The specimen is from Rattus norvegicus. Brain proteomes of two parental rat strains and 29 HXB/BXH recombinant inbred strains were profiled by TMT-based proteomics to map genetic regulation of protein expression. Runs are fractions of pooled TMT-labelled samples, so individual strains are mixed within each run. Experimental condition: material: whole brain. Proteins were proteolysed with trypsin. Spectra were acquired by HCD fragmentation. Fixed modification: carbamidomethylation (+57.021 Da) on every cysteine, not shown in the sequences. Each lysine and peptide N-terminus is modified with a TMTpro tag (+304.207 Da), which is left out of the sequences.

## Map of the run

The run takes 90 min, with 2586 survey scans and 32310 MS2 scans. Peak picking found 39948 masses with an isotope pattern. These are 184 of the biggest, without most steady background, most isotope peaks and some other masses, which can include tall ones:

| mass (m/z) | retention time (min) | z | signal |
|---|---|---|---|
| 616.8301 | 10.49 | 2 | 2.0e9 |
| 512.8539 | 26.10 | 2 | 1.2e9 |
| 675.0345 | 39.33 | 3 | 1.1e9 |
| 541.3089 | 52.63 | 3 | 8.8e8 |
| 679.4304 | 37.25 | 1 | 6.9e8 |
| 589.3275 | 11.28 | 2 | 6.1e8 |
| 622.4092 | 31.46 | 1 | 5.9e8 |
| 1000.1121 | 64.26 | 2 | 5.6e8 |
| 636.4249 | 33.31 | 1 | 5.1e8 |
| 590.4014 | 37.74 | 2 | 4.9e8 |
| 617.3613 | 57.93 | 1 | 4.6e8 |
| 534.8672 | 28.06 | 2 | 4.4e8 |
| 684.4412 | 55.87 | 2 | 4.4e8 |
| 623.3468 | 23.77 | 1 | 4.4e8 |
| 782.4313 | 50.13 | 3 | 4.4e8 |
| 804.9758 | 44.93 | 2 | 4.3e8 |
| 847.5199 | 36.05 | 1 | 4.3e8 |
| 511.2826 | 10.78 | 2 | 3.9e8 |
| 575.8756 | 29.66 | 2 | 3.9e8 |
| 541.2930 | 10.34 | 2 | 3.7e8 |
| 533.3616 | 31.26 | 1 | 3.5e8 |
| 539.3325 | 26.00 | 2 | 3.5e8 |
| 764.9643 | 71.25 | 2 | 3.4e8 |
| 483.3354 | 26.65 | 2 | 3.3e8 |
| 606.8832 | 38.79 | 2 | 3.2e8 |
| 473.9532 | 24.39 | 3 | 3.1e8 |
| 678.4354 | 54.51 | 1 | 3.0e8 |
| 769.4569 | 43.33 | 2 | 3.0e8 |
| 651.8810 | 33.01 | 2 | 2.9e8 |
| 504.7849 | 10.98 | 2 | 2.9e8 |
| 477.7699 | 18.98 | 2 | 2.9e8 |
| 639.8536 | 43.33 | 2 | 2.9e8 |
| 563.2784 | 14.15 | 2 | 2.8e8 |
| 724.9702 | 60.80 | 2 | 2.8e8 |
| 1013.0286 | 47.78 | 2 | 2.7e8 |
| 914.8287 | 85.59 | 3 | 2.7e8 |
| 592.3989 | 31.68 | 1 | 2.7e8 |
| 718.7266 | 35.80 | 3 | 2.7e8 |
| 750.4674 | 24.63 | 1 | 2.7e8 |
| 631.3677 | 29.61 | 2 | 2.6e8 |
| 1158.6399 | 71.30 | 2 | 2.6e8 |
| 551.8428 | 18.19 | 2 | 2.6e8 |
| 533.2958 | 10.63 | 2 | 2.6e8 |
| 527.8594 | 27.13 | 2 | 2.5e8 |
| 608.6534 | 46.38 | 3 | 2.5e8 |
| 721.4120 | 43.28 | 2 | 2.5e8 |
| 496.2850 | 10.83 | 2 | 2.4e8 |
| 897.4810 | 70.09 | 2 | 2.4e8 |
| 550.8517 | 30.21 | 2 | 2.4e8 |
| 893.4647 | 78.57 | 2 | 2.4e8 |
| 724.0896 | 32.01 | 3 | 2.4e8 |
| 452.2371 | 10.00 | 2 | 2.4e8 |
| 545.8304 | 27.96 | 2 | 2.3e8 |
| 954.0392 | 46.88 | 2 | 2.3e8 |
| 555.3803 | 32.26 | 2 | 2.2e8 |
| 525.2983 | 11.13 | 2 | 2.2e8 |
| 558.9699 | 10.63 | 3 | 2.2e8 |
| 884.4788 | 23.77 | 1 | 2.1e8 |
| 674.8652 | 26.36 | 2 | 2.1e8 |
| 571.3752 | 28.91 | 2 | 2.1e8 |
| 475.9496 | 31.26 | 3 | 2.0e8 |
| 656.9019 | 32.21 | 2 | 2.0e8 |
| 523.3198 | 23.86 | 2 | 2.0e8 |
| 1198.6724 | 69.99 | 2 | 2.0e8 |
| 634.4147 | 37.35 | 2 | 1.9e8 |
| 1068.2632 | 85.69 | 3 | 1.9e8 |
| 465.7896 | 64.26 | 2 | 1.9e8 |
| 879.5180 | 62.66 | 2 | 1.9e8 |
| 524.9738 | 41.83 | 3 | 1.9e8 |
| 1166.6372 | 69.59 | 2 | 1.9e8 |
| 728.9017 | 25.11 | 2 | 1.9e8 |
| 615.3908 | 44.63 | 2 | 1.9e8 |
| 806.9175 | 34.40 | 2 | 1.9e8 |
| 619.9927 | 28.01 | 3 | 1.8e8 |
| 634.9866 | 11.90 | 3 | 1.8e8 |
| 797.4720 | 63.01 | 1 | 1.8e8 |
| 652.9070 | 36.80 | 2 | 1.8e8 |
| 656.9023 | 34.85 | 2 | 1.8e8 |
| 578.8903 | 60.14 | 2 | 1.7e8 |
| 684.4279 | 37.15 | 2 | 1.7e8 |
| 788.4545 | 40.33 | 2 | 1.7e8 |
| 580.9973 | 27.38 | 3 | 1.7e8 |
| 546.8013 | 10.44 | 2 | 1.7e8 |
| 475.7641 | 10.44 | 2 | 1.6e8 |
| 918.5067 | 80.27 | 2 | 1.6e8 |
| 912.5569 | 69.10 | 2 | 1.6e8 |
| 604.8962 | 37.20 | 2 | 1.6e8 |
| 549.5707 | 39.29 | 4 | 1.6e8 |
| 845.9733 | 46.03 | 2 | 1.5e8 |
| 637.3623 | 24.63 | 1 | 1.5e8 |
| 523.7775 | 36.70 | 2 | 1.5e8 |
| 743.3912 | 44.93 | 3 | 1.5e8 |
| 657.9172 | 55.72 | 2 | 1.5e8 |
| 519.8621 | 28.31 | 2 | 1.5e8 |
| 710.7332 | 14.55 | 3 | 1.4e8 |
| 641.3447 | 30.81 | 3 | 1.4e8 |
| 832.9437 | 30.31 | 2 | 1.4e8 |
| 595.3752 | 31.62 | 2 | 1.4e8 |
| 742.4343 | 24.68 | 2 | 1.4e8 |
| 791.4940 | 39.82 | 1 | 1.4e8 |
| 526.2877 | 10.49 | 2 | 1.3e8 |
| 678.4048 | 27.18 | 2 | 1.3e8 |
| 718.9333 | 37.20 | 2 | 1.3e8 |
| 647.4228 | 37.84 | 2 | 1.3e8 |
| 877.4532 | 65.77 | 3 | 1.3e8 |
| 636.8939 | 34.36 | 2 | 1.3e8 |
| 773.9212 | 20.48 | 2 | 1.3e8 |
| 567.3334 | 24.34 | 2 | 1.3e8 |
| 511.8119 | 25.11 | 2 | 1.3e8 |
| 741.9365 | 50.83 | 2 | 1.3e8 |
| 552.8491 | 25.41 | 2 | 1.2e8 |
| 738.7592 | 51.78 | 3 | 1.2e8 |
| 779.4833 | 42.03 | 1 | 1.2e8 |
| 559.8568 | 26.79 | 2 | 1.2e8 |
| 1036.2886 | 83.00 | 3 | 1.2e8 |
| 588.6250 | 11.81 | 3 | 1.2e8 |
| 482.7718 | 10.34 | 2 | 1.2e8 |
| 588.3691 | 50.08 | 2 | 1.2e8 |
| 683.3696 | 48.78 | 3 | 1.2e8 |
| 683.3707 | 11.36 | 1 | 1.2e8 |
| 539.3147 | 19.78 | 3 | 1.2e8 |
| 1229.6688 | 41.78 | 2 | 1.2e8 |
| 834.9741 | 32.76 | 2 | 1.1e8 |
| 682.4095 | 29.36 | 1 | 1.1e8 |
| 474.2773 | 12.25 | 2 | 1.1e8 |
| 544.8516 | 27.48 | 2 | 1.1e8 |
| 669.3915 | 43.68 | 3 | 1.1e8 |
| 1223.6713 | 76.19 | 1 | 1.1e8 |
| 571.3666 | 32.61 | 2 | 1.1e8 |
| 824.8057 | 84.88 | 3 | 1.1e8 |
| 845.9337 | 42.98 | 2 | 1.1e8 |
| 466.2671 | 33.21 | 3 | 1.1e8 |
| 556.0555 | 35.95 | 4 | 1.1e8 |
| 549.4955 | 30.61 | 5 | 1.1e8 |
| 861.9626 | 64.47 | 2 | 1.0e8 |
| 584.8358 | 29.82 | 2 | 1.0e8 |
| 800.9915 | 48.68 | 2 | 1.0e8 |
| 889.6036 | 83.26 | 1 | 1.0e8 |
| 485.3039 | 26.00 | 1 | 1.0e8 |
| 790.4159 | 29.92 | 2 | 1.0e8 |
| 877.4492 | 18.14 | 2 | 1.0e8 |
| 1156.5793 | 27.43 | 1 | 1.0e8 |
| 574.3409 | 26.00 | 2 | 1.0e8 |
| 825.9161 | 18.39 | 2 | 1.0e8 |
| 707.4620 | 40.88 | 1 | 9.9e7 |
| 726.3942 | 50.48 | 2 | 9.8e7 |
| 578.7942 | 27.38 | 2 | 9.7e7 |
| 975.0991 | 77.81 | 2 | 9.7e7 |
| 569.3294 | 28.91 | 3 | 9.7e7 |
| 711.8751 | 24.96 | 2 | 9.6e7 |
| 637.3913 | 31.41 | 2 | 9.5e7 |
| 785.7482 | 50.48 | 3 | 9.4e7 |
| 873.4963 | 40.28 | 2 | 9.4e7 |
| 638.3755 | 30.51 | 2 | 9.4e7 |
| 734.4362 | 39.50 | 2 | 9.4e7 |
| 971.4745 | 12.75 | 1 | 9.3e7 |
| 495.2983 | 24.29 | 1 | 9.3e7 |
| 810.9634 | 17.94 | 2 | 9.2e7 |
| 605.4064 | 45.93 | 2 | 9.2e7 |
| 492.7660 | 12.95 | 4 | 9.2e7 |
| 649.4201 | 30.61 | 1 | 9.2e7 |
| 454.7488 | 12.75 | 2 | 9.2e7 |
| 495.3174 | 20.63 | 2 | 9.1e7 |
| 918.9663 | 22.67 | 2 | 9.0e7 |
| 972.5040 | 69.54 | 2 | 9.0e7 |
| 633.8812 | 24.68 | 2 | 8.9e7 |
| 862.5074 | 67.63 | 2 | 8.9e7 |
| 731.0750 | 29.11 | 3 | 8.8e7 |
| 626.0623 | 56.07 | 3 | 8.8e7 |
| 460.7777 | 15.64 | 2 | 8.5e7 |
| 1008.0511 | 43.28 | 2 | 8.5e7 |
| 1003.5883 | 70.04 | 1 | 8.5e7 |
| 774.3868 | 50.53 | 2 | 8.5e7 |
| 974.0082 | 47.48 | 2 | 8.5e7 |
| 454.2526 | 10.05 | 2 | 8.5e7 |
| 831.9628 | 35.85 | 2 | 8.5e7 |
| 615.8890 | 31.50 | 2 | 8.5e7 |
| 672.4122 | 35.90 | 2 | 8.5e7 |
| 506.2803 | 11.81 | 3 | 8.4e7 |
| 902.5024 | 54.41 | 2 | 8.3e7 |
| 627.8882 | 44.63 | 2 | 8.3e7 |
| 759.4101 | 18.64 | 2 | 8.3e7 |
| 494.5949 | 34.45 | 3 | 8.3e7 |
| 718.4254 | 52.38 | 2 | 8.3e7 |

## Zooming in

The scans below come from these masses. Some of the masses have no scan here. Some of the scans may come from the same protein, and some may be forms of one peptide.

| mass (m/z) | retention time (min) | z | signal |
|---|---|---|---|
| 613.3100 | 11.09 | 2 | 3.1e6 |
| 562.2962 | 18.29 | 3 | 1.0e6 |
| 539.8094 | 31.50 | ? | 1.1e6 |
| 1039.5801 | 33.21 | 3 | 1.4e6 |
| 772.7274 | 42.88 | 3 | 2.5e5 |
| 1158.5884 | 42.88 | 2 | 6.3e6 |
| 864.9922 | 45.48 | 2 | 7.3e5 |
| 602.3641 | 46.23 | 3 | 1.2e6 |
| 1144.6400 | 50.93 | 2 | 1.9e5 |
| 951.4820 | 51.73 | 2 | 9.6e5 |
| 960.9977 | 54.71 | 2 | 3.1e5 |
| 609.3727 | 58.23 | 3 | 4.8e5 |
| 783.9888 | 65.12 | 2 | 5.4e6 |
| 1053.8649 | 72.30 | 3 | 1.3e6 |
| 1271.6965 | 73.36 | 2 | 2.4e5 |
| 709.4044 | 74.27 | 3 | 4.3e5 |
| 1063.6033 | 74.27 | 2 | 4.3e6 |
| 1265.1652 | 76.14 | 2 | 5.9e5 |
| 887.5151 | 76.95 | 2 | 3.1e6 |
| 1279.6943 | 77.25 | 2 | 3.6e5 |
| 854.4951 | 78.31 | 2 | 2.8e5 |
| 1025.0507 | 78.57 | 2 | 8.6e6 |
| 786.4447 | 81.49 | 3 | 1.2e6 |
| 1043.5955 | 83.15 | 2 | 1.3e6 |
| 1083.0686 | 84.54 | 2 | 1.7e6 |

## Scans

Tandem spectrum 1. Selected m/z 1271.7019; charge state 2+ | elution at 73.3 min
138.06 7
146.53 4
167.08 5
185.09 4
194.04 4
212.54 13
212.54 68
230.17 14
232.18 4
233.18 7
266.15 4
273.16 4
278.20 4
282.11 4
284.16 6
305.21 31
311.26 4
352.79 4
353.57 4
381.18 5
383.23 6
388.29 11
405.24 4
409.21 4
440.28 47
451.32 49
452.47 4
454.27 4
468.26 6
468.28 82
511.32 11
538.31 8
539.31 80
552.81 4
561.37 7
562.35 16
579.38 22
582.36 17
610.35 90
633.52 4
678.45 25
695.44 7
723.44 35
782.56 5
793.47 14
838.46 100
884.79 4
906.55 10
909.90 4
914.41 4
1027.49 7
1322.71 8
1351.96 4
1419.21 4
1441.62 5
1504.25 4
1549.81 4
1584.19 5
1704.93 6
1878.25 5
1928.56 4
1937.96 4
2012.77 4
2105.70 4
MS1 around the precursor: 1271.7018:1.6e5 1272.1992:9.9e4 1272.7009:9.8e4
Top hit: YAAIDPSVVSAEELDVQK [99%]
From: Maspardin (Spg21, Q5XIC4)
Labelled peaks:
| m/z | ion |
|---|---|
| 167.08 | int. PS-H2O |
| 185.09 | int. PS |
| 266.15 | int. PSV-H2O |
| 284.16 | int. PSV |
| 305.21 | tag ion |
| 383.23 | int. PSVV |
| 440.28 | a1+ |
| 451.32 | y1+ |
| 468.28 | b1+ |
| 511.32 | a2+ |
| 539.31 | b2+ |
| 561.37 | y2-H2O+ |
| 562.35 | y2-NH3+ |
| 579.38 | y2+ |
| 582.36 | a3+ |
| 610.35 | b3+ |
| 678.45 | y3+ |
| 695.44 | a4+ |
| 723.44 | b4+ |
| 793.47 | y4+ |
| 838.46 | b5+ |
| 906.55 | y5+ |
| 1322.71 | y9+ |
| 1704.93 | y13+ |

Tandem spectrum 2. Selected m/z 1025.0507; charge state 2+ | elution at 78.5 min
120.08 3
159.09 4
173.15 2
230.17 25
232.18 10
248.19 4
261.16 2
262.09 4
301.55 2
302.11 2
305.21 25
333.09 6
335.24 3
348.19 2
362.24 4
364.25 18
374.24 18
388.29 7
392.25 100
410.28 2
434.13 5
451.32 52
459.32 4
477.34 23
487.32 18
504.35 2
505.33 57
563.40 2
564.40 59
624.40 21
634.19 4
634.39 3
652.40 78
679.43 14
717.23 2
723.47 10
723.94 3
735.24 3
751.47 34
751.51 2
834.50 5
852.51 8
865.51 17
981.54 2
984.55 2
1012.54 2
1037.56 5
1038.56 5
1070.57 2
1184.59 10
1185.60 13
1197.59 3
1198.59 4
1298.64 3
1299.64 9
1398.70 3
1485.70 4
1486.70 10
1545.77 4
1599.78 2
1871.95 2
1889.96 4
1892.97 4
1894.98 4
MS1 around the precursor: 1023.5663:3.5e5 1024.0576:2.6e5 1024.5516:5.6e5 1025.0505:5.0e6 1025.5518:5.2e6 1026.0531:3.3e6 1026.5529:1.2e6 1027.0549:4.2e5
Top hit: SIFVTCGDWDLK [99%]
From: ERI1 exoribonuclease family member 3 (Eri3, M0R8C5)
Labelled peaks:
| m/z | ion |
|---|---|
| 120.08 | immonium F |
| 159.09 | immonium W |
| 261.16 | int. IF |
| 262.09 | int. TC |
| 302.11 | int. DW |
| 305.21 | tag ion |
| 333.09 | int. CGD |
| 348.19 | int. FVT |
| 364.25 | a1+ |
| 392.25 | b1+ |
| 434.13 | int. TCGD |
| 451.32 | y1+ |
| 477.34 | a2+ |
| 487.32 | b2-H2O+ |
| 505.33 | b2+ |
| 564.40 | y2+ |
| 624.40 | a3+ |
| 634.39 | b3-H2O+ |
| 652.40 | b3+ |
| 679.43 | y3+ |
| 723.47 | a4+ |
| 751.47 | b4+ |
| 834.50 | b5-H2O+ |
| 852.51 | b5+ |
| 865.51 | y4+ |
| 984.55 | a6+ |
| 1012.54 | b6+ |
| 1037.56 | y6+ |
| 1038.56 | y6+ isotope |
| 1184.59 | b8+ |
| 1185.60 | b8+ isotope |
| 1197.59 | y7+ |
| 1198.59 | y7+ isotope |
| 1298.64 | y8+ |
| 1485.70 | b10+ |

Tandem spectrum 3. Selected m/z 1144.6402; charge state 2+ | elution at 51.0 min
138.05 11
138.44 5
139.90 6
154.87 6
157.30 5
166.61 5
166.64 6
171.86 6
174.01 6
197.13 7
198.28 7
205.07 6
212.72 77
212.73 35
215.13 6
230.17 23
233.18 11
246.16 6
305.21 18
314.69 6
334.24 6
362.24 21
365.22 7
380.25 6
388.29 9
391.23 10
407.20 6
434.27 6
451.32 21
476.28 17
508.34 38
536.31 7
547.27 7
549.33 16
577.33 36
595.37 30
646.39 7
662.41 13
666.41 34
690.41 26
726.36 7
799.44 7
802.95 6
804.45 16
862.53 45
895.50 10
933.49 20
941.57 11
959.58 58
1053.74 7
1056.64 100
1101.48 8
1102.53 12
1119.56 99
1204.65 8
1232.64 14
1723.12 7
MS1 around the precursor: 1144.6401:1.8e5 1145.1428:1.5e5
Top hit: GNTINEADIPPPVASGK [99%]
From: Coiled-coil and C2 domain-containing protein 1A (Cc2d1a, Q66HA5)
Labelled peaks:
| m/z | ion |
|---|---|
| 197.13 | int. PV |
| 305.21 | tag ion |
| 334.24 | a1+ |
| 362.24 | b1+ |
| 365.22 | int. PPVA |
| 391.23 | int. PPPV |
| 451.32 | y1+ |
| 476.28 | b2+ |
| 508.34 | y2+ |
| 549.33 | a3+ |
| 577.33 | b3+ |
| 595.37 | y3+ |
| 662.41 | a4+ |
| 666.41 | y4+ |
| 690.41 | b4+ |
| 804.45 | b5+ |
| 862.53 | y6+ |
| 933.49 | b6+ |
| 941.57 | y7-H2O+ |
| 959.58 | y7+ |
| 1056.64 | y8+ |
| 1102.53 | b8-NH3+ |
| 1119.56 | b8+ |
| 1204.65 | a9+ |
| 1232.64 | b9+ |

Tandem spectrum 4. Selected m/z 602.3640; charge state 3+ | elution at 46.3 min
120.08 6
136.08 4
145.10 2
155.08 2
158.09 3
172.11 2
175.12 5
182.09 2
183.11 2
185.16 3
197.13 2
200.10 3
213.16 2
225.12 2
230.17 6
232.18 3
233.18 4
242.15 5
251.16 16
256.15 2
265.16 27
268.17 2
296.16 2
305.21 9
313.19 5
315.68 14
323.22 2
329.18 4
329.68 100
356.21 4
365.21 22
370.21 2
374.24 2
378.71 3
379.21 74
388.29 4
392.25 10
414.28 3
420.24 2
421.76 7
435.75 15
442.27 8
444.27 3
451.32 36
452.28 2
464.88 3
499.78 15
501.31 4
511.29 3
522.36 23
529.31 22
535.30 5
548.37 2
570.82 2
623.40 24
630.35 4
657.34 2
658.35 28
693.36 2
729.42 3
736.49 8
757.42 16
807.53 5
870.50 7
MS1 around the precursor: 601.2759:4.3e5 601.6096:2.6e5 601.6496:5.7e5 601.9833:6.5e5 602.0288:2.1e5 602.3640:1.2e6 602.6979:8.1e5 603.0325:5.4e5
Top hit: SHEVIQALTAK [99%]
From: N-acetylglucosamine-6-phosphate deacetylase (Amdhd2, Q5BJY6)
Labelled peaks:
| m/z | ion |
|---|---|
| 172.11 | int. QA-CO |
| 185.16 | int. VI-CO |
| 200.10 | int. QA |
| 213.16 | int. VI |
| 242.15 | int. IQ |
| 256.15 | b2-H2O++ |
| 265.16 | b2++ |
| 305.21 | tag ion |
| 313.19 | int. IQA |
| 329.68 | b3++ |
| 370.21 | b4-H2O++ |
| 379.21 | b4++ |
| 392.25 | b1+ |
| 435.75 | b5++ |
| 451.32 | y1+ |
| 499.78 | b6++ |
| 501.31 | a2+ |
| 511.29 | b2-H2O+ |
| 522.36 | y2+ |
| 529.31 | b2+ |
| 535.30 | b7++ |
| 623.40 | y3+ |
| 630.35 | a3+ |
| 658.35 | b3+ |
| 729.42 | a4+ |
| 736.49 | y4+ |
| 757.42 | b4+ |
| 807.53 | y5+ |
| 870.50 | b5+ |

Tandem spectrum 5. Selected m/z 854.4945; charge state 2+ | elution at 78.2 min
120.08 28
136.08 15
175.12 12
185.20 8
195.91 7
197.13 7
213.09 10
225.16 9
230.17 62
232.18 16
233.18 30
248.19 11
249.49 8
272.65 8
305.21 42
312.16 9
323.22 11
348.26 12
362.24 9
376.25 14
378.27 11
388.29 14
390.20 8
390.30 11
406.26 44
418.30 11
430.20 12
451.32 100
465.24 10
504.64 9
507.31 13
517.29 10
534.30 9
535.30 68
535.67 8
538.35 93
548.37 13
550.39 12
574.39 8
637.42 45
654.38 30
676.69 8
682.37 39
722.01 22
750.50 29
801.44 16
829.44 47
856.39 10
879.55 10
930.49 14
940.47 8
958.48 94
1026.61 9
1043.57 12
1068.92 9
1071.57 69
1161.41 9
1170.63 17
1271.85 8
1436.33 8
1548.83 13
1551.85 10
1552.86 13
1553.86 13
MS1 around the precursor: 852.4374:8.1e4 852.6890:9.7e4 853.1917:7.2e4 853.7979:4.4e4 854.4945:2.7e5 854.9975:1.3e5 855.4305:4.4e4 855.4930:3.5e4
Top hit: TEFFELVSK [99%]
From: Dual 3',5'-cyclic-AMP and -GMP phosphodiesterase 11A (Pde11a, Q8VID6)
Labelled peaks:
| m/z | ion |
|---|---|
| 120.08 | immonium F |
| 305.21 | tag ion |
| 378.27 | a1+ |
| 390.20 | int. FEL |
| 406.26 | b1+ |
| 451.32 | y1+ |
| 507.31 | a2+ |
| 517.29 | b2-H2O+ |
| 535.30 | b2+ |
| 538.35 | y2+ |
| 637.42 | y3+ |
| 654.38 | a3+ |
| 682.37 | b3+ |
| 750.50 | y4+ |
| 801.44 | a4+ |
| 829.44 | b4+ |
| 879.55 | y5+ |
| 930.49 | a5+ |
| 940.47 | b5-H2O+ |
| 958.48 | b5+ |
| 1026.61 | y6+ |
| 1043.57 | a6+ |
| 1071.57 | b6+ |
| 1170.63 | b7+ |

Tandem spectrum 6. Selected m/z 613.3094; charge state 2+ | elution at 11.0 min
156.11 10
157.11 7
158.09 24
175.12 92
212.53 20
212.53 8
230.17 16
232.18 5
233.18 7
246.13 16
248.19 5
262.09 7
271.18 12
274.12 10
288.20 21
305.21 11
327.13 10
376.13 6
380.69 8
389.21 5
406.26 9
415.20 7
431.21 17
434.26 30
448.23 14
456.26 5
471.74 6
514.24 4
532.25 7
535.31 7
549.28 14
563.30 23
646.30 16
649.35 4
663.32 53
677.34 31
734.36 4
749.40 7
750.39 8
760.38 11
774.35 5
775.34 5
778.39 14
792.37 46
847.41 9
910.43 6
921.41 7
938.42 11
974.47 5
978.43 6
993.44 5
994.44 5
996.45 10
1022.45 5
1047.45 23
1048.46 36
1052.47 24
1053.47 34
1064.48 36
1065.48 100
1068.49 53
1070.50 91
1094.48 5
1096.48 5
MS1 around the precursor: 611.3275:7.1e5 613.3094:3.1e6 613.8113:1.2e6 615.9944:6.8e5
Top hit: EENTCLR [99%]
From: Sortilin-related receptor (Sorl1, P0DSP1)
Labelled peaks:
| m/z | ion |
|---|---|
| 157.11 | y1-H2O+ |
| 158.09 | y1-NH3+ |
| 175.12 | y1+ |
| 246.13 | int. CL-CO |
| 262.09 | int. TC |
| 271.18 | y2-NH3+ |
| 274.12 | int. CL |
| 288.20 | y2+ |
| 305.21 | tag ion |
| 376.13 | int. NTC |
| 406.26 | a1+ |
| 431.21 | y3-NH3+ |
| 434.26 | b1+ |
| 448.23 | y3+ |
| 532.25 | y4-NH3+ |
| 535.31 | a2+ |
| 549.28 | y4+ |
| 563.30 | b2+ |
| 646.30 | y5-NH3+ |
| 649.35 | a3+ |
| 663.32 | y5+ |
| 677.34 | b3+ |
| 750.39 | a4+ |
| 760.38 | b4-H2O+ |
| 774.35 | y6-H2O+ |
| 775.34 | y6-NH3+ |
| 778.39 | b4+ |
| 792.37 | y6+ |
| 910.43 | a5+ |
| 938.42 | b5+ |

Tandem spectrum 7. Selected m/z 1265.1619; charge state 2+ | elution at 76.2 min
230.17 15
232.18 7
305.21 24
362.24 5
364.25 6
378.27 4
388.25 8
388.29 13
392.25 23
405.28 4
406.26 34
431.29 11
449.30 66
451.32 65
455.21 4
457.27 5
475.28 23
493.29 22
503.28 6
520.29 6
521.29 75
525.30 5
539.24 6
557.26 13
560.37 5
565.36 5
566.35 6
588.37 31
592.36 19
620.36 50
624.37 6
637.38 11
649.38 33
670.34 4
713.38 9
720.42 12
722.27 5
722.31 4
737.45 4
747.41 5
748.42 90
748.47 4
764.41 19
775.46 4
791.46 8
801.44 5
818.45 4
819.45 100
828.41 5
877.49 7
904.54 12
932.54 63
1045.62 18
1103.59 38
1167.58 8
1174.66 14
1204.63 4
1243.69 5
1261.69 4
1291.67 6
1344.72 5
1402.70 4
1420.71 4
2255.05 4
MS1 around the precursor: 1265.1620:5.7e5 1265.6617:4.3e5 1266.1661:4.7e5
Top hit: SEVQAIIESTPELDM(ox)DK [99%]
From: C-Jun-amino-terminal kinase-interacting protein 4 (Spag9, A0A0G2K6E8)
Labelled peaks:
| m/z | ion |
|---|---|
| 305.21 | tag ion |
| 364.25 | a1+ |
| 392.25 | b1+ |
| 451.32 | y1+ |
| 455.21 | int. PELD |
| 493.29 | a2+ |
| 503.28 | b2-H2O+ |
| 521.29 | b2+ |
| 566.35 | y2+ |
| 592.36 | a3+ |
| 620.36 | b3+ |
| 649.38 | y3-CH4SO+ |
| 713.38 | y3+ |
| 720.42 | a4+ |
| 748.42 | b4+ |
| 764.41 | y4-CH4SO+ |
| 791.46 | a5+ |
| 801.44 | b5-H2O+ |
| 819.45 | b5+ |
| 828.41 | y4+ |
| 877.49 | y5-CH4SO+ |
| 904.54 | a6+ |
| 932.54 | b6+ |
| 1045.62 | b7+ |
| 1103.59 | y7-CH4SO+ |
| 1167.58 | y7+ |
| 1174.66 | b8+ |
| 1204.63 | y8-CH4SO+ |
| 1243.69 | b9-H2O+ |
| 1261.69 | b9+ |
| 1291.67 | y9-CH4SO+ |
| 1344.72 | b10-H2O+ |
| 1420.71 | y10-CH4SO+ |

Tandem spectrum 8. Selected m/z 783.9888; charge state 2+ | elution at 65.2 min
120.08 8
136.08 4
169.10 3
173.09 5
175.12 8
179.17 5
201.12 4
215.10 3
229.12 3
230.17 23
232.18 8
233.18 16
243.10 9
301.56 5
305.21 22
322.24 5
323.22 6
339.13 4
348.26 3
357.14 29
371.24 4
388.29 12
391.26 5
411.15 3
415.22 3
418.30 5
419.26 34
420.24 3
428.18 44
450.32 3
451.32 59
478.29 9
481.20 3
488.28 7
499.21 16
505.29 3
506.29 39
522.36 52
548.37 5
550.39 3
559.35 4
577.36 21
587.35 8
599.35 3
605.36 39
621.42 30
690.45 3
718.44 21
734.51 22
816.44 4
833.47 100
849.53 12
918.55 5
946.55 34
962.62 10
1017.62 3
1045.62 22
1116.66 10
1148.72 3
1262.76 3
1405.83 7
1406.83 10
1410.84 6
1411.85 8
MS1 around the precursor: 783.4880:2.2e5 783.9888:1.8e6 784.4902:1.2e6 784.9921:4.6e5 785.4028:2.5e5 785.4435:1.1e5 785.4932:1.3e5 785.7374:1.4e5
Top hit: NSVIDLLGK [70%]
Labelled peaks:
| m/z | ion |
|---|---|
| 201.12 | int. ID-CO |
| 229.12 | int. ID |
| 305.21 | tag ion |
| 391.26 | a1+ |
| 415.22 | int. SVID |
| 419.26 | b1+ |
| 451.32 | y1+ |
| 478.29 | a2+ |
| 488.28 | b2-H2O+ |
| 506.29 | b2+ |
| 577.36 | a3+ |
| 587.35 | b3-H2O+ |
| 605.36 | b3+ |
| 621.42 | y3+ |
| 690.45 | a4+ |
| 718.44 | b4+ |
| 734.51 | y4+ |
| 816.44 | b5-NH3+ |
| 833.47 | b5+ |
| 849.53 | y5+ |
| 918.55 | a6+ |
| 946.55 | b6+ |
| 962.62 | y6+ |
| 1116.66 | b8+ |
| 1148.72 | y8+ |

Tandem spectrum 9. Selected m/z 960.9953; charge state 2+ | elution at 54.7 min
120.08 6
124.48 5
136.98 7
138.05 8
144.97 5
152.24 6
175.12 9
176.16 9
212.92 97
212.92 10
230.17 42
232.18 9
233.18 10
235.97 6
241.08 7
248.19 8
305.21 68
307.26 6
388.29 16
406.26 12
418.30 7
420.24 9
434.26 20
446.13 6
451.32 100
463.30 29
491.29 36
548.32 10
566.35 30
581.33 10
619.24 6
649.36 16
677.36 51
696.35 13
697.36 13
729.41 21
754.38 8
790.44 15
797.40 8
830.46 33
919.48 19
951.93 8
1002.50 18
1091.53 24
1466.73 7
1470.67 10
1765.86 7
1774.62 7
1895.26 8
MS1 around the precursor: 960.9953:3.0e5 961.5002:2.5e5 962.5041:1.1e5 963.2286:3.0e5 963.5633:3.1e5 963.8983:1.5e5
Top hit: WGELEGDTYDK [99%]
From: 5-cytosine rRNA methyltransferase NSUN4 (Nsun4, D4A099)
Labelled peaks:
| m/z | ion |
|---|---|
| 305.21 | tag ion |
| 451.32 | y1+ |
| 463.30 | a1+ |
| 491.29 | b1+ |
| 548.32 | b2+ |
| 566.35 | y2+ |
| 649.36 | a3+ |
| 677.36 | b3+ |
| 729.41 | y3+ |
| 790.44 | b4+ |
| 830.46 | y4+ |
| 919.48 | b5+ |
| 1002.50 | y6+ |
| 1091.53 | b7+ |
| 1470.67 | b10+ |

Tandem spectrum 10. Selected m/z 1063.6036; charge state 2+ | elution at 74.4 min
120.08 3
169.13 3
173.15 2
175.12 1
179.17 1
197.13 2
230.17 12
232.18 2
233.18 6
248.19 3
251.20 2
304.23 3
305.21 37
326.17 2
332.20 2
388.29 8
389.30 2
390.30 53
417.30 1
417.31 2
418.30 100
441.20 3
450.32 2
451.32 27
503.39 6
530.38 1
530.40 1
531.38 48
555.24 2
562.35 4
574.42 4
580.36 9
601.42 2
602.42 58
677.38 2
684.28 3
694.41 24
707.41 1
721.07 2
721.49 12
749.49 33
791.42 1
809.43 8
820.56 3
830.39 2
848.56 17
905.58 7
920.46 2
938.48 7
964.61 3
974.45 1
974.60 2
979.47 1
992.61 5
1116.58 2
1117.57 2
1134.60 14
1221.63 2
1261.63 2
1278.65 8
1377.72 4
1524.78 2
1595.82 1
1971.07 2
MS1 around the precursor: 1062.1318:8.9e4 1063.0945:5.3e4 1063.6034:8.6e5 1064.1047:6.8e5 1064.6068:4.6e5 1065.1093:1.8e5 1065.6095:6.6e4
Top hit: IIAFVGSPVEDNEK [99%]
From: 26S proteasome non-ATPase regulatory subunit 4 (Psmd4, A6K2U1)
Labelled peaks:
| m/z | ion |
|---|---|
| 120.08 | immonium F |
| 169.13 | int. PV-CO |
| 197.13 | int. PV |
| 305.21 | tag ion |
| 326.17 | int. PVE |
| 332.20 | int. IAF |
| 390.30 | a1+ |
| 418.30 | b1+ |
| 441.20 | int. PVED |
| 451.32 | y1+ |
| 503.39 | a2+ |
| 531.38 | b2+ |
| 555.24 | int. PVEDN |
| 562.35 | y2-H2O+ |
| 574.42 | a3+ |
| 580.36 | y2+ |
| 602.42 | b3+ |
| 677.38 | y3-NH3+ |
| 684.28 | int. PVEDNE |
| 694.41 | y3+ |
| 721.49 | a4+ |
| 749.49 | b4+ |
| 791.42 | y4-H2O+ |
| 809.43 | y4+ |
| 820.56 | a5+ |
| 848.56 | b5+ |
| 905.58 | b6+ |
| 920.46 | y5-H2O+ |
| 938.48 | y5+ |
| 964.61 | a7+ |
| 974.60 | b7-H2O+ |
| 992.61 | b7+ |
| 1116.58 | y7-H2O+ |
| 1117.57 | y7-NH3+ |
| 1134.60 | y7+ |
| 1221.63 | y8+ |
| 1261.63 | y9-NH3+ |
| 1278.65 | y9+ |
| 1377.72 | y10+ |
| 1524.78 | y11+ |
| 1595.82 | y12+ |

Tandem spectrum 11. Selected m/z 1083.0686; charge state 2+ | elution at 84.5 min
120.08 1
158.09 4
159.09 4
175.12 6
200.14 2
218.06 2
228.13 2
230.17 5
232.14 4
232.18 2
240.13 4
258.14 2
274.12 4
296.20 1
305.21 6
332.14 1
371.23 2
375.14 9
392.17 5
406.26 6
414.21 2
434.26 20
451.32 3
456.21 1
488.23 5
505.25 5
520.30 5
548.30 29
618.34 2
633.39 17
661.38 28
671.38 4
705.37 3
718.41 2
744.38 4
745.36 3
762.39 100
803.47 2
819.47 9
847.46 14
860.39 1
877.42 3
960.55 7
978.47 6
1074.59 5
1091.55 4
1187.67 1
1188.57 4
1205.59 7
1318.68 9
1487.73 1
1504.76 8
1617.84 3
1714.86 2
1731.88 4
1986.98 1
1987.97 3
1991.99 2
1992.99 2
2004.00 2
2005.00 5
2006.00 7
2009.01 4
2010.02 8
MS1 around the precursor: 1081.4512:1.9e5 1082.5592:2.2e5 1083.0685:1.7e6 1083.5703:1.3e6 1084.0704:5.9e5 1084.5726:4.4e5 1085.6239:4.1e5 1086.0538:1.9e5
Top hit: ENLWLNLTDGSILCGR [99%]
From: Ubiquitin carboxyl-terminal hydrolase (Usp5, A6ILL7)
Labelled peaks:
| m/z | ion |
|---|---|
| 158.09 | y1-NH3+ |
| 159.09 | immonium W |
| 175.12 | y1+ |
| 200.14 | int. NL-CO |
| 218.06 | int. CG |
| 228.13 | int. NL |
| 232.14 | y2+ |
| 240.13 | int. GSI-H2O |
| 258.14 | int. GSI |
| 274.12 | int. LC |
| 305.21 | tag ion |
| 371.23 | int. GSIL |
| 375.14 | y3-NH3+ |
| 392.17 | y3+ |
| 406.26 | a1+ |
| 414.21 | int. NLW |
| 434.26 | b1+ |
| 488.23 | y4-NH3+ |
| 505.25 | y4+ |
| 520.30 | a2+ |
| 548.30 | b2+ |
| 618.34 | y5+ |
| 633.39 | a3+ |
| 661.38 | b3+ |
| 705.37 | y6+ |
| 744.38 | y7-H2O+ |
| 745.36 | y7-NH3+ |
| 762.39 | y7+ |
| 819.47 | a4+ |
| 847.46 | b4+ |
| 860.39 | y8-NH3+ |
| 877.42 | y8+ |
| 960.55 | b5+ |
| 978.47 | y9+ |
| 1074.59 | b6+ |
| 1091.55 | y10+ |
| 1187.67 | b7+ |
| 1188.57 | y11-NH3+ |
| 1205.59 | y11+ |
| 1318.68 | y12+ |
| 1487.73 | y13-NH3+ |
| 1504.76 | y13+ |
| 1617.84 | y14+ |
| 1714.86 | y15-NH3+ |
| 1731.88 | y15+ |

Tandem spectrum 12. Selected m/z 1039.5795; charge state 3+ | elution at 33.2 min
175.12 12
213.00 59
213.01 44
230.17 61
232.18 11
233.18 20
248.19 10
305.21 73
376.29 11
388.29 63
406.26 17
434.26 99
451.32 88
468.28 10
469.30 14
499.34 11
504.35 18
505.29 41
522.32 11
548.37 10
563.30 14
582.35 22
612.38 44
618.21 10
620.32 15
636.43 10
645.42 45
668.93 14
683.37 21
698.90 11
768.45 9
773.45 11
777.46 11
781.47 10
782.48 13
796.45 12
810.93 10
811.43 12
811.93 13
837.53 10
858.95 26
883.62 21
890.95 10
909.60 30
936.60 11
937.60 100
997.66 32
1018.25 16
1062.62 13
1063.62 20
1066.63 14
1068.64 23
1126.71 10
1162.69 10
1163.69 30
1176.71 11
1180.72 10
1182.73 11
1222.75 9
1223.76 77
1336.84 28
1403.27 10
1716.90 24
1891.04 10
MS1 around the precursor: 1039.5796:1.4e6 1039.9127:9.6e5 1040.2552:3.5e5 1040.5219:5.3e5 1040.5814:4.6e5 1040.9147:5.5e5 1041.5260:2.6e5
Top hit: EAKPEPM(ox)EEDLPENKK [99%]
From: Stress-induced-phosphoprotein 1 (Stip1, O35814)
Labelled peaks:
| m/z | ion |
|---|---|
| 305.21 | tag ion |
| 406.26 | a1+ |
| 434.26 | b1+ |
| 451.32 | y1+ |
| 469.30 | b3++ |
| 499.34 | y3++ |
| 504.35 | int. AK |
| 505.29 | b2+ |
| 582.35 | b5++ |
| 612.38 | y5++ |
| 618.21 | int. PM(ox)EED |
| 668.93 | y6++ |
| 773.45 | int. PENK |
| 883.62 | y2+ |
| 890.95 | b10++ |
| 909.60 | a3+ |
| 937.60 | b3+ |
| 997.66 | y3+ |
| 1018.25 | parent-CH4SO+++ |
| 1126.71 | y4+ |
| 1163.69 | b5+ |
| 1223.76 | y5+ |
| 1336.84 | y6+ |
| 1716.90 | b10-CH4SO+ |

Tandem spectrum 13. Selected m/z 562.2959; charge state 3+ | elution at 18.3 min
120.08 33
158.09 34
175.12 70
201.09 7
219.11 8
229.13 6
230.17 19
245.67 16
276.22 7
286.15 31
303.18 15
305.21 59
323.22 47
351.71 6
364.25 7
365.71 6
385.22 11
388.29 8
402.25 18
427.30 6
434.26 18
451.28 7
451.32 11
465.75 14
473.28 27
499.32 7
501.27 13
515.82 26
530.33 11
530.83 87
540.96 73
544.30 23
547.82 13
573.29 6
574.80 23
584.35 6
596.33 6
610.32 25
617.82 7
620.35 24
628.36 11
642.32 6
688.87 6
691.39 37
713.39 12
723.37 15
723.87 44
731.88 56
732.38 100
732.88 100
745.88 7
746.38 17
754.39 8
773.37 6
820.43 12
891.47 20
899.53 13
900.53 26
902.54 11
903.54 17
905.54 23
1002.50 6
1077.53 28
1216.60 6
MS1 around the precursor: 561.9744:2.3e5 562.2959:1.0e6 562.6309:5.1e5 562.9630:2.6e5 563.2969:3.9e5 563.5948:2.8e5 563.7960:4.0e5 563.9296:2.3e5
Top hit: M(ox)RGEAEAFAVGAR [99%]
From: Flotillin-1 (Flot1, Q9Z1E1)
Labelled peaks:
| m/z | ion |
|---|---|
| 120.08 | immonium F |
| 158.09 | y1-NH3+ |
| 175.12 | y1+ |
| 229.13 | y2-NH3+ |
| 286.15 | y3-NH3+ |
| 303.18 | y3+ |
| 305.21 | tag ion |
| 385.22 | y4-NH3+ |
| 402.25 | y4+ |
| 473.28 | y5+ |
| 540.96 | parent-CH4SO+++ |
| 620.35 | y6+ |
| 642.32 | b9++ |
| 691.39 | y7+ |
| 820.43 | y8+ |
| 891.47 | y9+ |
| 1002.50 | y10-H2O+ |
| 1077.53 | y11+ |
| 1216.60 | y12-NH3+ |

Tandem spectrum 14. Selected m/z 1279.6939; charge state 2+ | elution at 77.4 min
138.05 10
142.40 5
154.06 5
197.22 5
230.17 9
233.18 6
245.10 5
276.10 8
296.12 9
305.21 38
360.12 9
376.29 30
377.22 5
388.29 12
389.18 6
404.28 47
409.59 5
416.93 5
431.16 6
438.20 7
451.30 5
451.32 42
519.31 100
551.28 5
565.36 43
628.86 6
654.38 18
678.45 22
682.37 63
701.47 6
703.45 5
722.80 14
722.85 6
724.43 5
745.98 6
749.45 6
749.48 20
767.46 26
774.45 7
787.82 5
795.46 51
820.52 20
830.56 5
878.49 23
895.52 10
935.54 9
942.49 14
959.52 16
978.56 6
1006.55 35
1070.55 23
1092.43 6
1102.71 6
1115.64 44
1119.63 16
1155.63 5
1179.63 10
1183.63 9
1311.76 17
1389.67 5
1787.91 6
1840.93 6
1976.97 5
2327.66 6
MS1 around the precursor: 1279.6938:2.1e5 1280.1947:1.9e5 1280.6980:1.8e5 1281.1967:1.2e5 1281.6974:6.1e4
Top hit: VDYIM(ox)QLPVPM(ox)DAALNK [99%]
From: Ubiquitin carboxyl-terminal hydrolase (Usp5, A6ILL7)
Labelled peaks:
| m/z | ion |
|---|---|
| 245.10 | int. PM(ox) |
| 276.10 | int. M(ox)Q |
| 305.21 | tag ion |
| 360.12 | int. PM(ox)D |
| 376.29 | a1+ |
| 389.18 | int. IM(ox)Q |
| 404.28 | b1+ |
| 431.16 | int. PM(ox)DA |
| 451.32 | y1+ |
| 519.31 | b2+ |
| 565.36 | y2+ |
| 654.38 | a3+ |
| 678.45 | y3+ |
| 682.37 | b3+ |
| 749.48 | y4+ |
| 767.46 | a4+ |
| 795.46 | b4+ |
| 820.52 | y5+ |
| 878.49 | b5-CH4SO+ |
| 935.54 | y6+ |
| 942.49 | b5+ |
| 1006.55 | b6-CH4SO+ |
| 1070.55 | b6+ |
| 1115.64 | y8-CH4SO+ |
| 1119.63 | b7-CH4SO+ |
| 1155.63 | a7+ |
| 1179.63 | y8+ |
| 1183.63 | b7+ |
| 1311.76 | y10-CH4SO+ |

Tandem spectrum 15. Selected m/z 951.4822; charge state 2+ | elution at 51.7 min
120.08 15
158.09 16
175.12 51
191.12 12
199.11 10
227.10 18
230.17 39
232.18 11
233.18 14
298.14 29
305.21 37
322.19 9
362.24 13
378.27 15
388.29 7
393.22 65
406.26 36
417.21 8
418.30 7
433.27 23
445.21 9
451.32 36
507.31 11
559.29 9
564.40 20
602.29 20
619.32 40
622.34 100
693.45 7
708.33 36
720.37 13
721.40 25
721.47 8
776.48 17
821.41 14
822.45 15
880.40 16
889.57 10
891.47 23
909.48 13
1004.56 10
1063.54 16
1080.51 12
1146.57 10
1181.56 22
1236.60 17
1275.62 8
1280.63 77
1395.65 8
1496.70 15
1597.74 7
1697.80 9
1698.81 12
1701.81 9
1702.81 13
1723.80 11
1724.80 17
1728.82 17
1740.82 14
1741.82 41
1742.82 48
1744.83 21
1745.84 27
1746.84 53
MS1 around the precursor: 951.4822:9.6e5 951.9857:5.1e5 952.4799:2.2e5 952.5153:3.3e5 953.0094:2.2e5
Top hit: TTDVTSLCTPEAFR [99%]
From: Diacylglycerol kinase alpha (Dgka, P51556)
Labelled peaks:
| m/z | ion |
|---|---|
| 120.08 | immonium F |
| 158.09 | y1-NH3+ |
| 175.12 | y1+ |
| 199.11 | int. TP |
| 227.10 | int. PE |
| 298.14 | int. PEA |
| 305.21 | tag ion |
| 322.19 | y2+ |
| 378.27 | a1+ |
| 393.22 | y3+ |
| 406.26 | b1+ |
| 445.21 | int. PEAF |
| 507.31 | b2+ |
| 602.29 | y5-NH3+ |
| 619.32 | y5+ |
| 622.34 | b3+ |
| 720.37 | y6+ |
| 721.40 | b4+ |
| 822.45 | b5+ |
| 880.40 | y7+ |
| 891.47 | b6-H2O+ |
| 909.48 | b6+ |
| 1004.56 | b7-H2O+ |
| 1080.51 | y9+ |
| 1181.56 | y10+ |
| 1280.63 | y11+ |
| 1395.65 | y12+ |
| 1496.70 | y13+ |

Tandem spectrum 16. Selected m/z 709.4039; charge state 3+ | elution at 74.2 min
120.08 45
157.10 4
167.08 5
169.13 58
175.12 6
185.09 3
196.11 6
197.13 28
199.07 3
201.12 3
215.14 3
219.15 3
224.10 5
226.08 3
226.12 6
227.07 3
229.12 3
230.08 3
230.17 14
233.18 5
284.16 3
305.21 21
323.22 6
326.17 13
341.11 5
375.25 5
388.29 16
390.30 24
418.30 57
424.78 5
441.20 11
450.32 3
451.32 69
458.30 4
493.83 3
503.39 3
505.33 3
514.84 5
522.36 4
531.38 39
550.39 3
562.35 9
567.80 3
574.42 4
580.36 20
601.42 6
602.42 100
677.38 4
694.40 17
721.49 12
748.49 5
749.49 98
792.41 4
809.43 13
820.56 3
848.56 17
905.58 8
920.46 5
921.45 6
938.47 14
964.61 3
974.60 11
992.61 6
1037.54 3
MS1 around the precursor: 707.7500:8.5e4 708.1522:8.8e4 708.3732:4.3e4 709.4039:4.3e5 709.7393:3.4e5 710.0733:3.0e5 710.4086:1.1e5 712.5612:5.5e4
The same neutral mass as scan 10, at another charge and at about the same time. Shared peaks include scan 10's b5+, b6+, b7+, y1+, y2+, y3+, y4+ and y5+.
Top hit: IIAFVGSPVEDNEK [99%]
From: 26S proteasome non-ATPase regulatory subunit 4 (Psmd4, A6K2U1)
Labelled peaks:
| m/z | ion |
|---|---|
| 120.08 | immonium F |
| 157.10 | int. VG |
| 167.08 | int. SP-H2O |
| 169.13 | int. PV-CO |
| 185.09 | int. SP |
| 197.13 | int. PV |
| 201.12 | int. VE-CO |
| 229.12 | int. VE |
| 230.08 | int. DN |
| 284.16 | int. SPV |
| 305.21 | tag ion |
| 326.17 | int. PVE |
| 390.30 | a1+ |
| 418.30 | b1+ |
| 441.20 | int. PVED |
| 451.32 | y1+ |
| 503.39 | a2+ |
| 531.38 | b2+ |
| 562.35 | y2-H2O+ |
| 567.80 | y7++ |
| 574.42 | a3+ |
| 580.36 | y2+ |
| 602.42 | b3+ |
| 677.38 | y3-NH3+ |
| 694.40 | y3+ |
| 721.49 | a4+ |
| 749.49 | b4+ |
| 792.41 | y4-NH3+ |
| 809.43 | y4+ |
| 820.56 | a5+ |
| 848.56 | b5+ |
| 905.58 | b6+ |
| 920.46 | y5-H2O+ |
| 921.45 | y5-NH3+ |
| 938.47 | y5+ |
| 964.61 | a7+ |
| 974.60 | b7-H2O+ |
| 992.61 | b7+ |
| 1037.54 | y6+ |

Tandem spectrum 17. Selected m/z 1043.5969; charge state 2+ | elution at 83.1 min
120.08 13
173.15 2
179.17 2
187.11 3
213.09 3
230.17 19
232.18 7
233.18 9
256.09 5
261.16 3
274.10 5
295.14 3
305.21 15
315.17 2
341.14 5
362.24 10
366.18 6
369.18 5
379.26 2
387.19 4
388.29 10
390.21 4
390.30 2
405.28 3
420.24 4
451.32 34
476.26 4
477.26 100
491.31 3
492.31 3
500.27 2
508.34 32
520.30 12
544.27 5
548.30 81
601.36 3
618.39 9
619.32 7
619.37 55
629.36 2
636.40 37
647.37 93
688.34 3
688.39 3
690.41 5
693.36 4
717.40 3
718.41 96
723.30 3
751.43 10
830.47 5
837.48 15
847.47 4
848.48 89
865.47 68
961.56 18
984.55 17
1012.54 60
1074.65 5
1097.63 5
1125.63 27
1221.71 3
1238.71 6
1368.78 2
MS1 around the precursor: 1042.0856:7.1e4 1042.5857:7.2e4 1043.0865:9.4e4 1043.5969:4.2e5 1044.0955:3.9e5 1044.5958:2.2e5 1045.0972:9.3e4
Top hit: GDAVAFFILPDQGK [99%]
From: Serpin family A member 4 (Serpina4, A0ABK0LIE8)
Labelled peaks:
| m/z | ion |
|---|---|
| 120.08 | immonium F |
| 213.09 | int. PD |
| 261.16 | int. FI |
| 295.14 | int. FF |
| 305.21 | tag ion |
| 341.14 | int. PDQ |
| 362.24 | b1+ |
| 366.18 | int. AFF |
| 451.32 | y1+ |
| 477.26 | b2+ |
| 508.34 | y2+ |
| 520.30 | a3+ |
| 548.30 | b3+ |
| 618.39 | y3-H2O+ |
| 619.37 | y3-NH3+ |
| 629.36 | b4-H2O+ |
| 636.40 | y3+ |
| 647.37 | b4+ |
| 690.41 | a5+ |
| 718.41 | b5+ |
| 751.43 | y4+ |
| 830.47 | y5-H2O+ |
| 837.48 | a6+ |
| 847.47 | b6-H2O+ |
| 848.48 | y5+ |
| 865.47 | b6+ |
| 961.56 | y6+ |
| 984.55 | a7+ |
| 1012.54 | b7+ |
| 1074.65 | y7+ |
| 1097.63 | a8+ |
| 1125.63 | b8+ |
| 1221.71 | y8+ |
| 1238.71 | b9+ |
| 1368.78 | y9+ |

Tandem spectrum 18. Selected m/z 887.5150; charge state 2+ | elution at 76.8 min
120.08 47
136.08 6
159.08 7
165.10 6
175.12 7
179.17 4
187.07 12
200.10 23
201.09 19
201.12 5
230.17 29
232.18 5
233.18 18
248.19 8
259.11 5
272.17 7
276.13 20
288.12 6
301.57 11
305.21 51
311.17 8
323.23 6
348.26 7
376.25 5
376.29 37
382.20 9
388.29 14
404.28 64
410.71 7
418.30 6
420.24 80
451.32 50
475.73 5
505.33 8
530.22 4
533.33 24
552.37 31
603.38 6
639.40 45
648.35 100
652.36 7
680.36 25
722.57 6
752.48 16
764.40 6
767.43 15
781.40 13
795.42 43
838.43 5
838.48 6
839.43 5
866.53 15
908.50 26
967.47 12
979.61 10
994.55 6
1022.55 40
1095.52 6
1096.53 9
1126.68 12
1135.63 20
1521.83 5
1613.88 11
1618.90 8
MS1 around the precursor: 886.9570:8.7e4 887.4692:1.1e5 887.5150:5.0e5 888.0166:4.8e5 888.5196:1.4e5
Top hit: VEDFLNLSTK [99%]
From: EEF1A lysine methyltransferase 2 (Eef1akmt2, A0A8I5ZLB6)
Labelled peaks:
| m/z | ion |
|---|---|
| 120.08 | immonium F |
| 201.12 | int. LS |
| 305.21 | tag ion |
| 376.29 | a1+ |
| 404.28 | b1+ |
| 451.32 | y1+ |
| 505.33 | a2+ |
| 533.33 | b2+ |
| 552.37 | y2+ |
| 639.40 | y3+ |
| 648.35 | b3+ |
| 752.48 | y4+ |
| 767.43 | a4+ |
| 795.42 | b4+ |
| 866.53 | y5+ |
| 908.50 | b5+ |
| 979.61 | y6+ |
| 994.55 | a6+ |
| 1022.55 | b6+ |
| 1126.68 | y7+ |
| 1135.63 | b7+ |

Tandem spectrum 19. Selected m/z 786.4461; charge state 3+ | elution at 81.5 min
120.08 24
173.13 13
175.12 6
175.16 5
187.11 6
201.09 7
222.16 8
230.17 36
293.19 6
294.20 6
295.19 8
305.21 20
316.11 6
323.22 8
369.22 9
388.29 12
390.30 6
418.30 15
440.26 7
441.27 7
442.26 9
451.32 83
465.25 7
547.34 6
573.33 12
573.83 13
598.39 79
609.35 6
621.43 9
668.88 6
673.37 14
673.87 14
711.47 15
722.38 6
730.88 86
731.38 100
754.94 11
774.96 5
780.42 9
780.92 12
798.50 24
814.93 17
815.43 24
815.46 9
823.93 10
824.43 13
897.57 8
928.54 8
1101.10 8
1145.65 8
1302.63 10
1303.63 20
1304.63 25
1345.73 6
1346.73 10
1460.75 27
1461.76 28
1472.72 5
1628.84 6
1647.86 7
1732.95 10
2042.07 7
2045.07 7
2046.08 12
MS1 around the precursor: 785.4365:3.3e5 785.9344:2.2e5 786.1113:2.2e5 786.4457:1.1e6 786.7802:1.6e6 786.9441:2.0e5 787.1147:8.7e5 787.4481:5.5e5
Top hit: IERELAEAEDVSIFK [99%]
From: ATP synthase F(0) complex subunit e, mitochondrial (Atp5me, P29419)
Labelled peaks:
| m/z | ion |
|---|---|
| 120.08 | immonium F |
| 187.11 | int. VS |
| 201.09 | int. AE |
| 305.21 | tag ion |
| 316.11 | int. AED |
| 390.30 | a1+ |
| 418.30 | b1+ |
| 451.32 | y1+ |
| 547.34 | b2+ |
| 573.33 | b7++ |
| 573.83 | b7++ isotope |
| 598.39 | y2+ |
| 673.37 | b9++ |
| 673.87 | b9++ isotope |
| 711.47 | y3+ |
| 730.88 | b10++ |
| 731.38 | b10++ isotope |
| 780.42 | b11++ |
| 780.92 | b11++ isotope |
| 798.50 | y4+ |
| 814.93 | b12-H2O++ |
| 815.43 | b12-H2O++ isotope |
| 815.46 | b4-NH3+ |
| 823.93 | b12++ |
| 824.43 | b12++ isotope |
| 897.57 | y5+ |
| 928.54 | b5-NH3+ |
| 1145.65 | b7+ |
| 1345.73 | b9+ |
| 1460.75 | b10+ |
| 1461.76 | b10+ isotope |
| 1628.84 | b12-H2O+ |

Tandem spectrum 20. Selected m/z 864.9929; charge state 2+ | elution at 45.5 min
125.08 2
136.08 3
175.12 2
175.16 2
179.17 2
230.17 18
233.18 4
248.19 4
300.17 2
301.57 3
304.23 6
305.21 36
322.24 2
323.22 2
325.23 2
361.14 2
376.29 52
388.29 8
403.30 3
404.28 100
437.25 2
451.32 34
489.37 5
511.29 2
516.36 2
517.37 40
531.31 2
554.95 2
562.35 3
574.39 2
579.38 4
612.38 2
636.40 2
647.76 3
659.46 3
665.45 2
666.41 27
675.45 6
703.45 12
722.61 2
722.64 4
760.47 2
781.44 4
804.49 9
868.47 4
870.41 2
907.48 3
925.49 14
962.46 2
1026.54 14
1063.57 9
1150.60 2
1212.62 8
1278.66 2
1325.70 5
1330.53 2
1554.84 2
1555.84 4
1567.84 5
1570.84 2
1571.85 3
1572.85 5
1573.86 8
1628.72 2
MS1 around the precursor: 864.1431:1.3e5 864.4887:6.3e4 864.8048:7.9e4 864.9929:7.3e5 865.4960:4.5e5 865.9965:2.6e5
Top hit: VIWTGSDSQK [99%]
From: Geranylgeranyl transferase type-2 subunit alpha (Rabggta, Q08602)
Labelled peaks:
| m/z | ion |
|---|---|
| 300.17 | int. IW |
| 305.21 | tag ion |
| 361.14 | int. TGSD |
| 376.29 | a1+ |
| 404.28 | b1+ |
| 451.32 | y1+ |
| 489.37 | a2+ |
| 517.37 | b2+ |
| 562.35 | y2-NH3+ |
| 579.38 | y2+ |
| 666.41 | y3+ |
| 675.45 | a3+ |
| 703.45 | b3+ |
| 781.44 | y4+ |
| 804.49 | b4+ |
| 868.47 | y5+ |
| 907.48 | y6-H2O+ |
| 925.49 | y6+ |
| 1026.54 | y7+ |
| 1063.57 | b7+ |
| 1150.60 | b8+ |
| 1212.62 | y8+ |
| 1278.66 | b9+ |
| 1325.70 | y9+ |

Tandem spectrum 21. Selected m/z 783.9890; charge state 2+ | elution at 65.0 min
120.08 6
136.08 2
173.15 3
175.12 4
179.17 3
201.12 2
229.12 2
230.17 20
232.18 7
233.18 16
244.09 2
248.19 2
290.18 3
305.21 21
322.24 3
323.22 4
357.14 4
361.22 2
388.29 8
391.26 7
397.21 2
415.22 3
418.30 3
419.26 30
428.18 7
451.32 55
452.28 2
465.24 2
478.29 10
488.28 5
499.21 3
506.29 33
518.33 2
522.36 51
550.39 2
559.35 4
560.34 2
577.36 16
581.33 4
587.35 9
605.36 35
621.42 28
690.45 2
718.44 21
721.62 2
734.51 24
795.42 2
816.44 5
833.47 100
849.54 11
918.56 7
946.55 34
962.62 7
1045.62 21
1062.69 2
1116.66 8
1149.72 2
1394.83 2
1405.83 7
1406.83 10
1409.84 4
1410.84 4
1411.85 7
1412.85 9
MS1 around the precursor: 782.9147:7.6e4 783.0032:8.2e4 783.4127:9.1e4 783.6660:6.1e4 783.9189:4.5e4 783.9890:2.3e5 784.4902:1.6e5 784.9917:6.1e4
Top hit: NSVIDLLGK [70%]
Labelled peaks:
| m/z | ion |
|---|---|
| 201.12 | int. ID-CO |
| 229.12 | int. ID |
| 305.21 | tag ion |
| 391.26 | a1+ |
| 415.22 | int. SVID |
| 419.26 | b1+ |
| 451.32 | y1+ |
| 478.29 | a2+ |
| 488.28 | b2-H2O+ |
| 506.29 | b2+ |
| 577.36 | a3+ |
| 587.35 | b3-H2O+ |
| 605.36 | b3+ |
| 621.42 | y3+ |
| 690.45 | a4+ |
| 718.44 | b4+ |
| 734.51 | y4+ |
| 816.44 | b5-NH3+ |
| 833.47 | b5+ |
| 849.54 | y5+ |
| 918.56 | a6+ |
| 946.55 | b6+ |
| 962.62 | y6+ |
| 1116.66 | b8+ |

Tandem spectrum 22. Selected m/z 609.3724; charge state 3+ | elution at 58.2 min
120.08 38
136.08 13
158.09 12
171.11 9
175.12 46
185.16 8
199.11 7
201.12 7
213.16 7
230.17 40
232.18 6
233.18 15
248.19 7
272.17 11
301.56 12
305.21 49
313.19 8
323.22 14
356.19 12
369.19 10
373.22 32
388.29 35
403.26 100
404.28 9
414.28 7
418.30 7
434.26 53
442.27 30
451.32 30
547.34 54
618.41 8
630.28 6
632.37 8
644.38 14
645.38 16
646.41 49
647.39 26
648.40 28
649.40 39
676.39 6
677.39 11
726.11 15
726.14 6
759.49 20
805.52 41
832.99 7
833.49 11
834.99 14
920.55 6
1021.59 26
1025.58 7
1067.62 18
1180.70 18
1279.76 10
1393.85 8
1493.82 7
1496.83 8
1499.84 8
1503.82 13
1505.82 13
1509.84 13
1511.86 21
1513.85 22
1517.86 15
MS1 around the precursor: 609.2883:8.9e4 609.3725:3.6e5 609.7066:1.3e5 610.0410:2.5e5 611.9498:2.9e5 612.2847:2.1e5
Top hit: ELVLFDKPTR [50%]; alternatively EIVLFDKPTR [50%]
From: Divergent protein kinase domain 1B (Dipk1b, Q5FVL3)
Labelled peaks (top candidate):
| m/z | ion |
|---|---|
| 120.08 | immonium F |
| 158.09 | y1-NH3+ |
| 171.11 | int. PT-CO |
| 175.12 | y1+ |
| 185.16 | int. LV-CO |
| 199.11 | int. PT |
| 213.16 | int. LV |
| 305.21 | tag ion |
| 356.19 | y3-NH3+ |
| 373.22 | y3+ |
| 403.26 | y4++ |
| 434.26 | b1+ |
| 547.34 | b2+ |
| 618.41 | a3+ |
| 646.41 | b3+ |
| 759.49 | b4+ |
| 805.52 | y4+ |
| 920.55 | y5+ |
| 1021.59 | b6+ |
| 1067.62 | y6+ |
| 1180.70 | y7+ |
| 1279.76 | y8+ |

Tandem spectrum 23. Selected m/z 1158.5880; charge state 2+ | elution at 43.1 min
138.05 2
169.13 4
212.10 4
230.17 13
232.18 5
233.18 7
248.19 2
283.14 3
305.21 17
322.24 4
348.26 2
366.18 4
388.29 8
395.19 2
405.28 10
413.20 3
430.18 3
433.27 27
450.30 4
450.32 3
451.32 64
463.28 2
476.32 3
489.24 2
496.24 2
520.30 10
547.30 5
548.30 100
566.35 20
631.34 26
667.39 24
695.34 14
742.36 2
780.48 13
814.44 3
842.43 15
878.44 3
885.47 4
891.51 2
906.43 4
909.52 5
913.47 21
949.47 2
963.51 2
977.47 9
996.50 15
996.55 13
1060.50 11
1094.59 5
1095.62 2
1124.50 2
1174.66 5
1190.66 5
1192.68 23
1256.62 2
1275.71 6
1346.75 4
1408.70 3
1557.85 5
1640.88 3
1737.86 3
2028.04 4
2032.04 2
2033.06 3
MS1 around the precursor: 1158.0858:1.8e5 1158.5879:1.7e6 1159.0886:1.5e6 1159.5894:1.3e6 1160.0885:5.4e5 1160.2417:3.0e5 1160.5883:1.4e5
Top hit: QDM(ox)PNAM(ox)PVSELTDK [99%]
From: ADP-ribosylation factor 5 (Arf5, P84083)
Labelled peaks:
| m/z | ion |
|---|---|
| 212.10 | int. PN |
| 283.14 | int. PNA |
| 305.21 | tag ion |
| 405.28 | a1+ |
| 413.20 | int. PVSE |
| 430.18 | int. M(ox)PNA |
| 433.27 | b1+ |
| 451.32 | y1+ |
| 520.30 | a2+ |
| 548.30 | b2+ |
| 566.35 | y2+ |
| 631.34 | b3-CH4SO+ |
| 667.39 | y3+ |
| 695.34 | b3+ |
| 780.48 | y4+ |
| 842.43 | b5-CH4SO+ |
| 878.44 | a5+ |
| 891.51 | y5-H2O+ |
| 906.43 | b5+ |
| 909.52 | y5+ |
| 913.47 | b6-CH4SO+ |
| 949.47 | a6+ |
| 977.47 | b6+ |
| 996.55 | y6+ |
| 1060.50 | b7-CH4SO+ |
| 1095.62 | y7+ |
| 1124.50 | b7+ |
| 1174.66 | y8-H2O+ |
| 1192.68 | y8+ |
| 1256.62 | b9-CH4SO+ |
| 1275.71 | y9-CH4SO+ |
| 1346.75 | y10-CH4SO+ |
| 1557.85 | y12-CH4SO+ |

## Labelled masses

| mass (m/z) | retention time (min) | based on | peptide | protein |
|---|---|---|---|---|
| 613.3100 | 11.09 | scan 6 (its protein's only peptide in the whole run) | EENTCLR | Sorl1 (rests on one peptide) |
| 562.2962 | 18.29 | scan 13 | M(ox)RGEAEAFAVGAR | Flot1 |
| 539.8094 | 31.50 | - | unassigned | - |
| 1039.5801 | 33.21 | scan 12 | EAKPEPM(ox)EEDLPENKK | Stip1 |
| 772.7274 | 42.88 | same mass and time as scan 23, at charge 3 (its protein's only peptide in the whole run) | QDM(ox)PNAM(ox)PVSELTDK | Arf5 (rests on one peptide) |
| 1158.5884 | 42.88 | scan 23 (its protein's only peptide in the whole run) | QDM(ox)PNAM(ox)PVSELTDK | Arf5 (rests on one peptide) |
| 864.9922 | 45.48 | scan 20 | VIWTGSDSQK | Rabggta |
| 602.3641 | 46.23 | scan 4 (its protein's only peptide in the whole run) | SHEVIQALTAK | Amdhd2 (rests on one peptide) |
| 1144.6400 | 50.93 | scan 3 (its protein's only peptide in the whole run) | GNTINEADIPPPVASGK | Cc2d1a (rests on one peptide) |
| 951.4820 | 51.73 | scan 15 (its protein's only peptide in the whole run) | TTDVTSLCTPEAFR | Dgka (rests on one peptide) |
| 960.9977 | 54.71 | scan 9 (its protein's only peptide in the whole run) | WGELEGDTYDK | Nsun4 (rests on one peptide) |
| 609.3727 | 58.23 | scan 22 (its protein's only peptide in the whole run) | ELVLFDKPTR (I or L uncertain) | Dipk1b (rests on one peptide) |
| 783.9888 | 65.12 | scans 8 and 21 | NSVIDLLGK (uncertain) | - |
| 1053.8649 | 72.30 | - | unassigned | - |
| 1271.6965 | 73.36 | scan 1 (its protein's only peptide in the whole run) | YAAIDPSVVSAEELDVQK | Spg21 (rests on one peptide) |
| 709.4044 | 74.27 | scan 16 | IIAFVGSPVEDNEK | Psmd4 |
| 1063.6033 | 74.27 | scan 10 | IIAFVGSPVEDNEK | Psmd4 |
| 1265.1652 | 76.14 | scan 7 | SEVQAIIESTPELDM(ox)DK | Spag9 |
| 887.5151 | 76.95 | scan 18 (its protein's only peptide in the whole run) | VEDFLNLSTK | Eef1akmt2 (rests on one peptide) |
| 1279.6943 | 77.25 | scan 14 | VDYIM(ox)QLPVPM(ox)DAALNK | Usp5 |
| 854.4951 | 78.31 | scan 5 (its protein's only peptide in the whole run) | TEFFELVSK | Pde11a (rests on one peptide) |
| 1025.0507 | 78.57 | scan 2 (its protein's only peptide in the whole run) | SIFVTCGDWDLK | Eri3 (rests on one peptide) |
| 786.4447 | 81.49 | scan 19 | IERELAEAEDVSIFK | Atp5me |
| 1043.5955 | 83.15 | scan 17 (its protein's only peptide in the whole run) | GDAVAFFILPDQGK | Serpina4 (rests on one peptide) |
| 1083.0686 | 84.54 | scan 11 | ENLWLNLTDGSILCGR | Usp5 |

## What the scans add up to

- Scans 11 and 14: 2 peptides of Ubiquitin carboxyl-terminal hydrolase (Usp5, A6ILL7). These scans cover residues 206-221 and 483-499 of its 858 residues.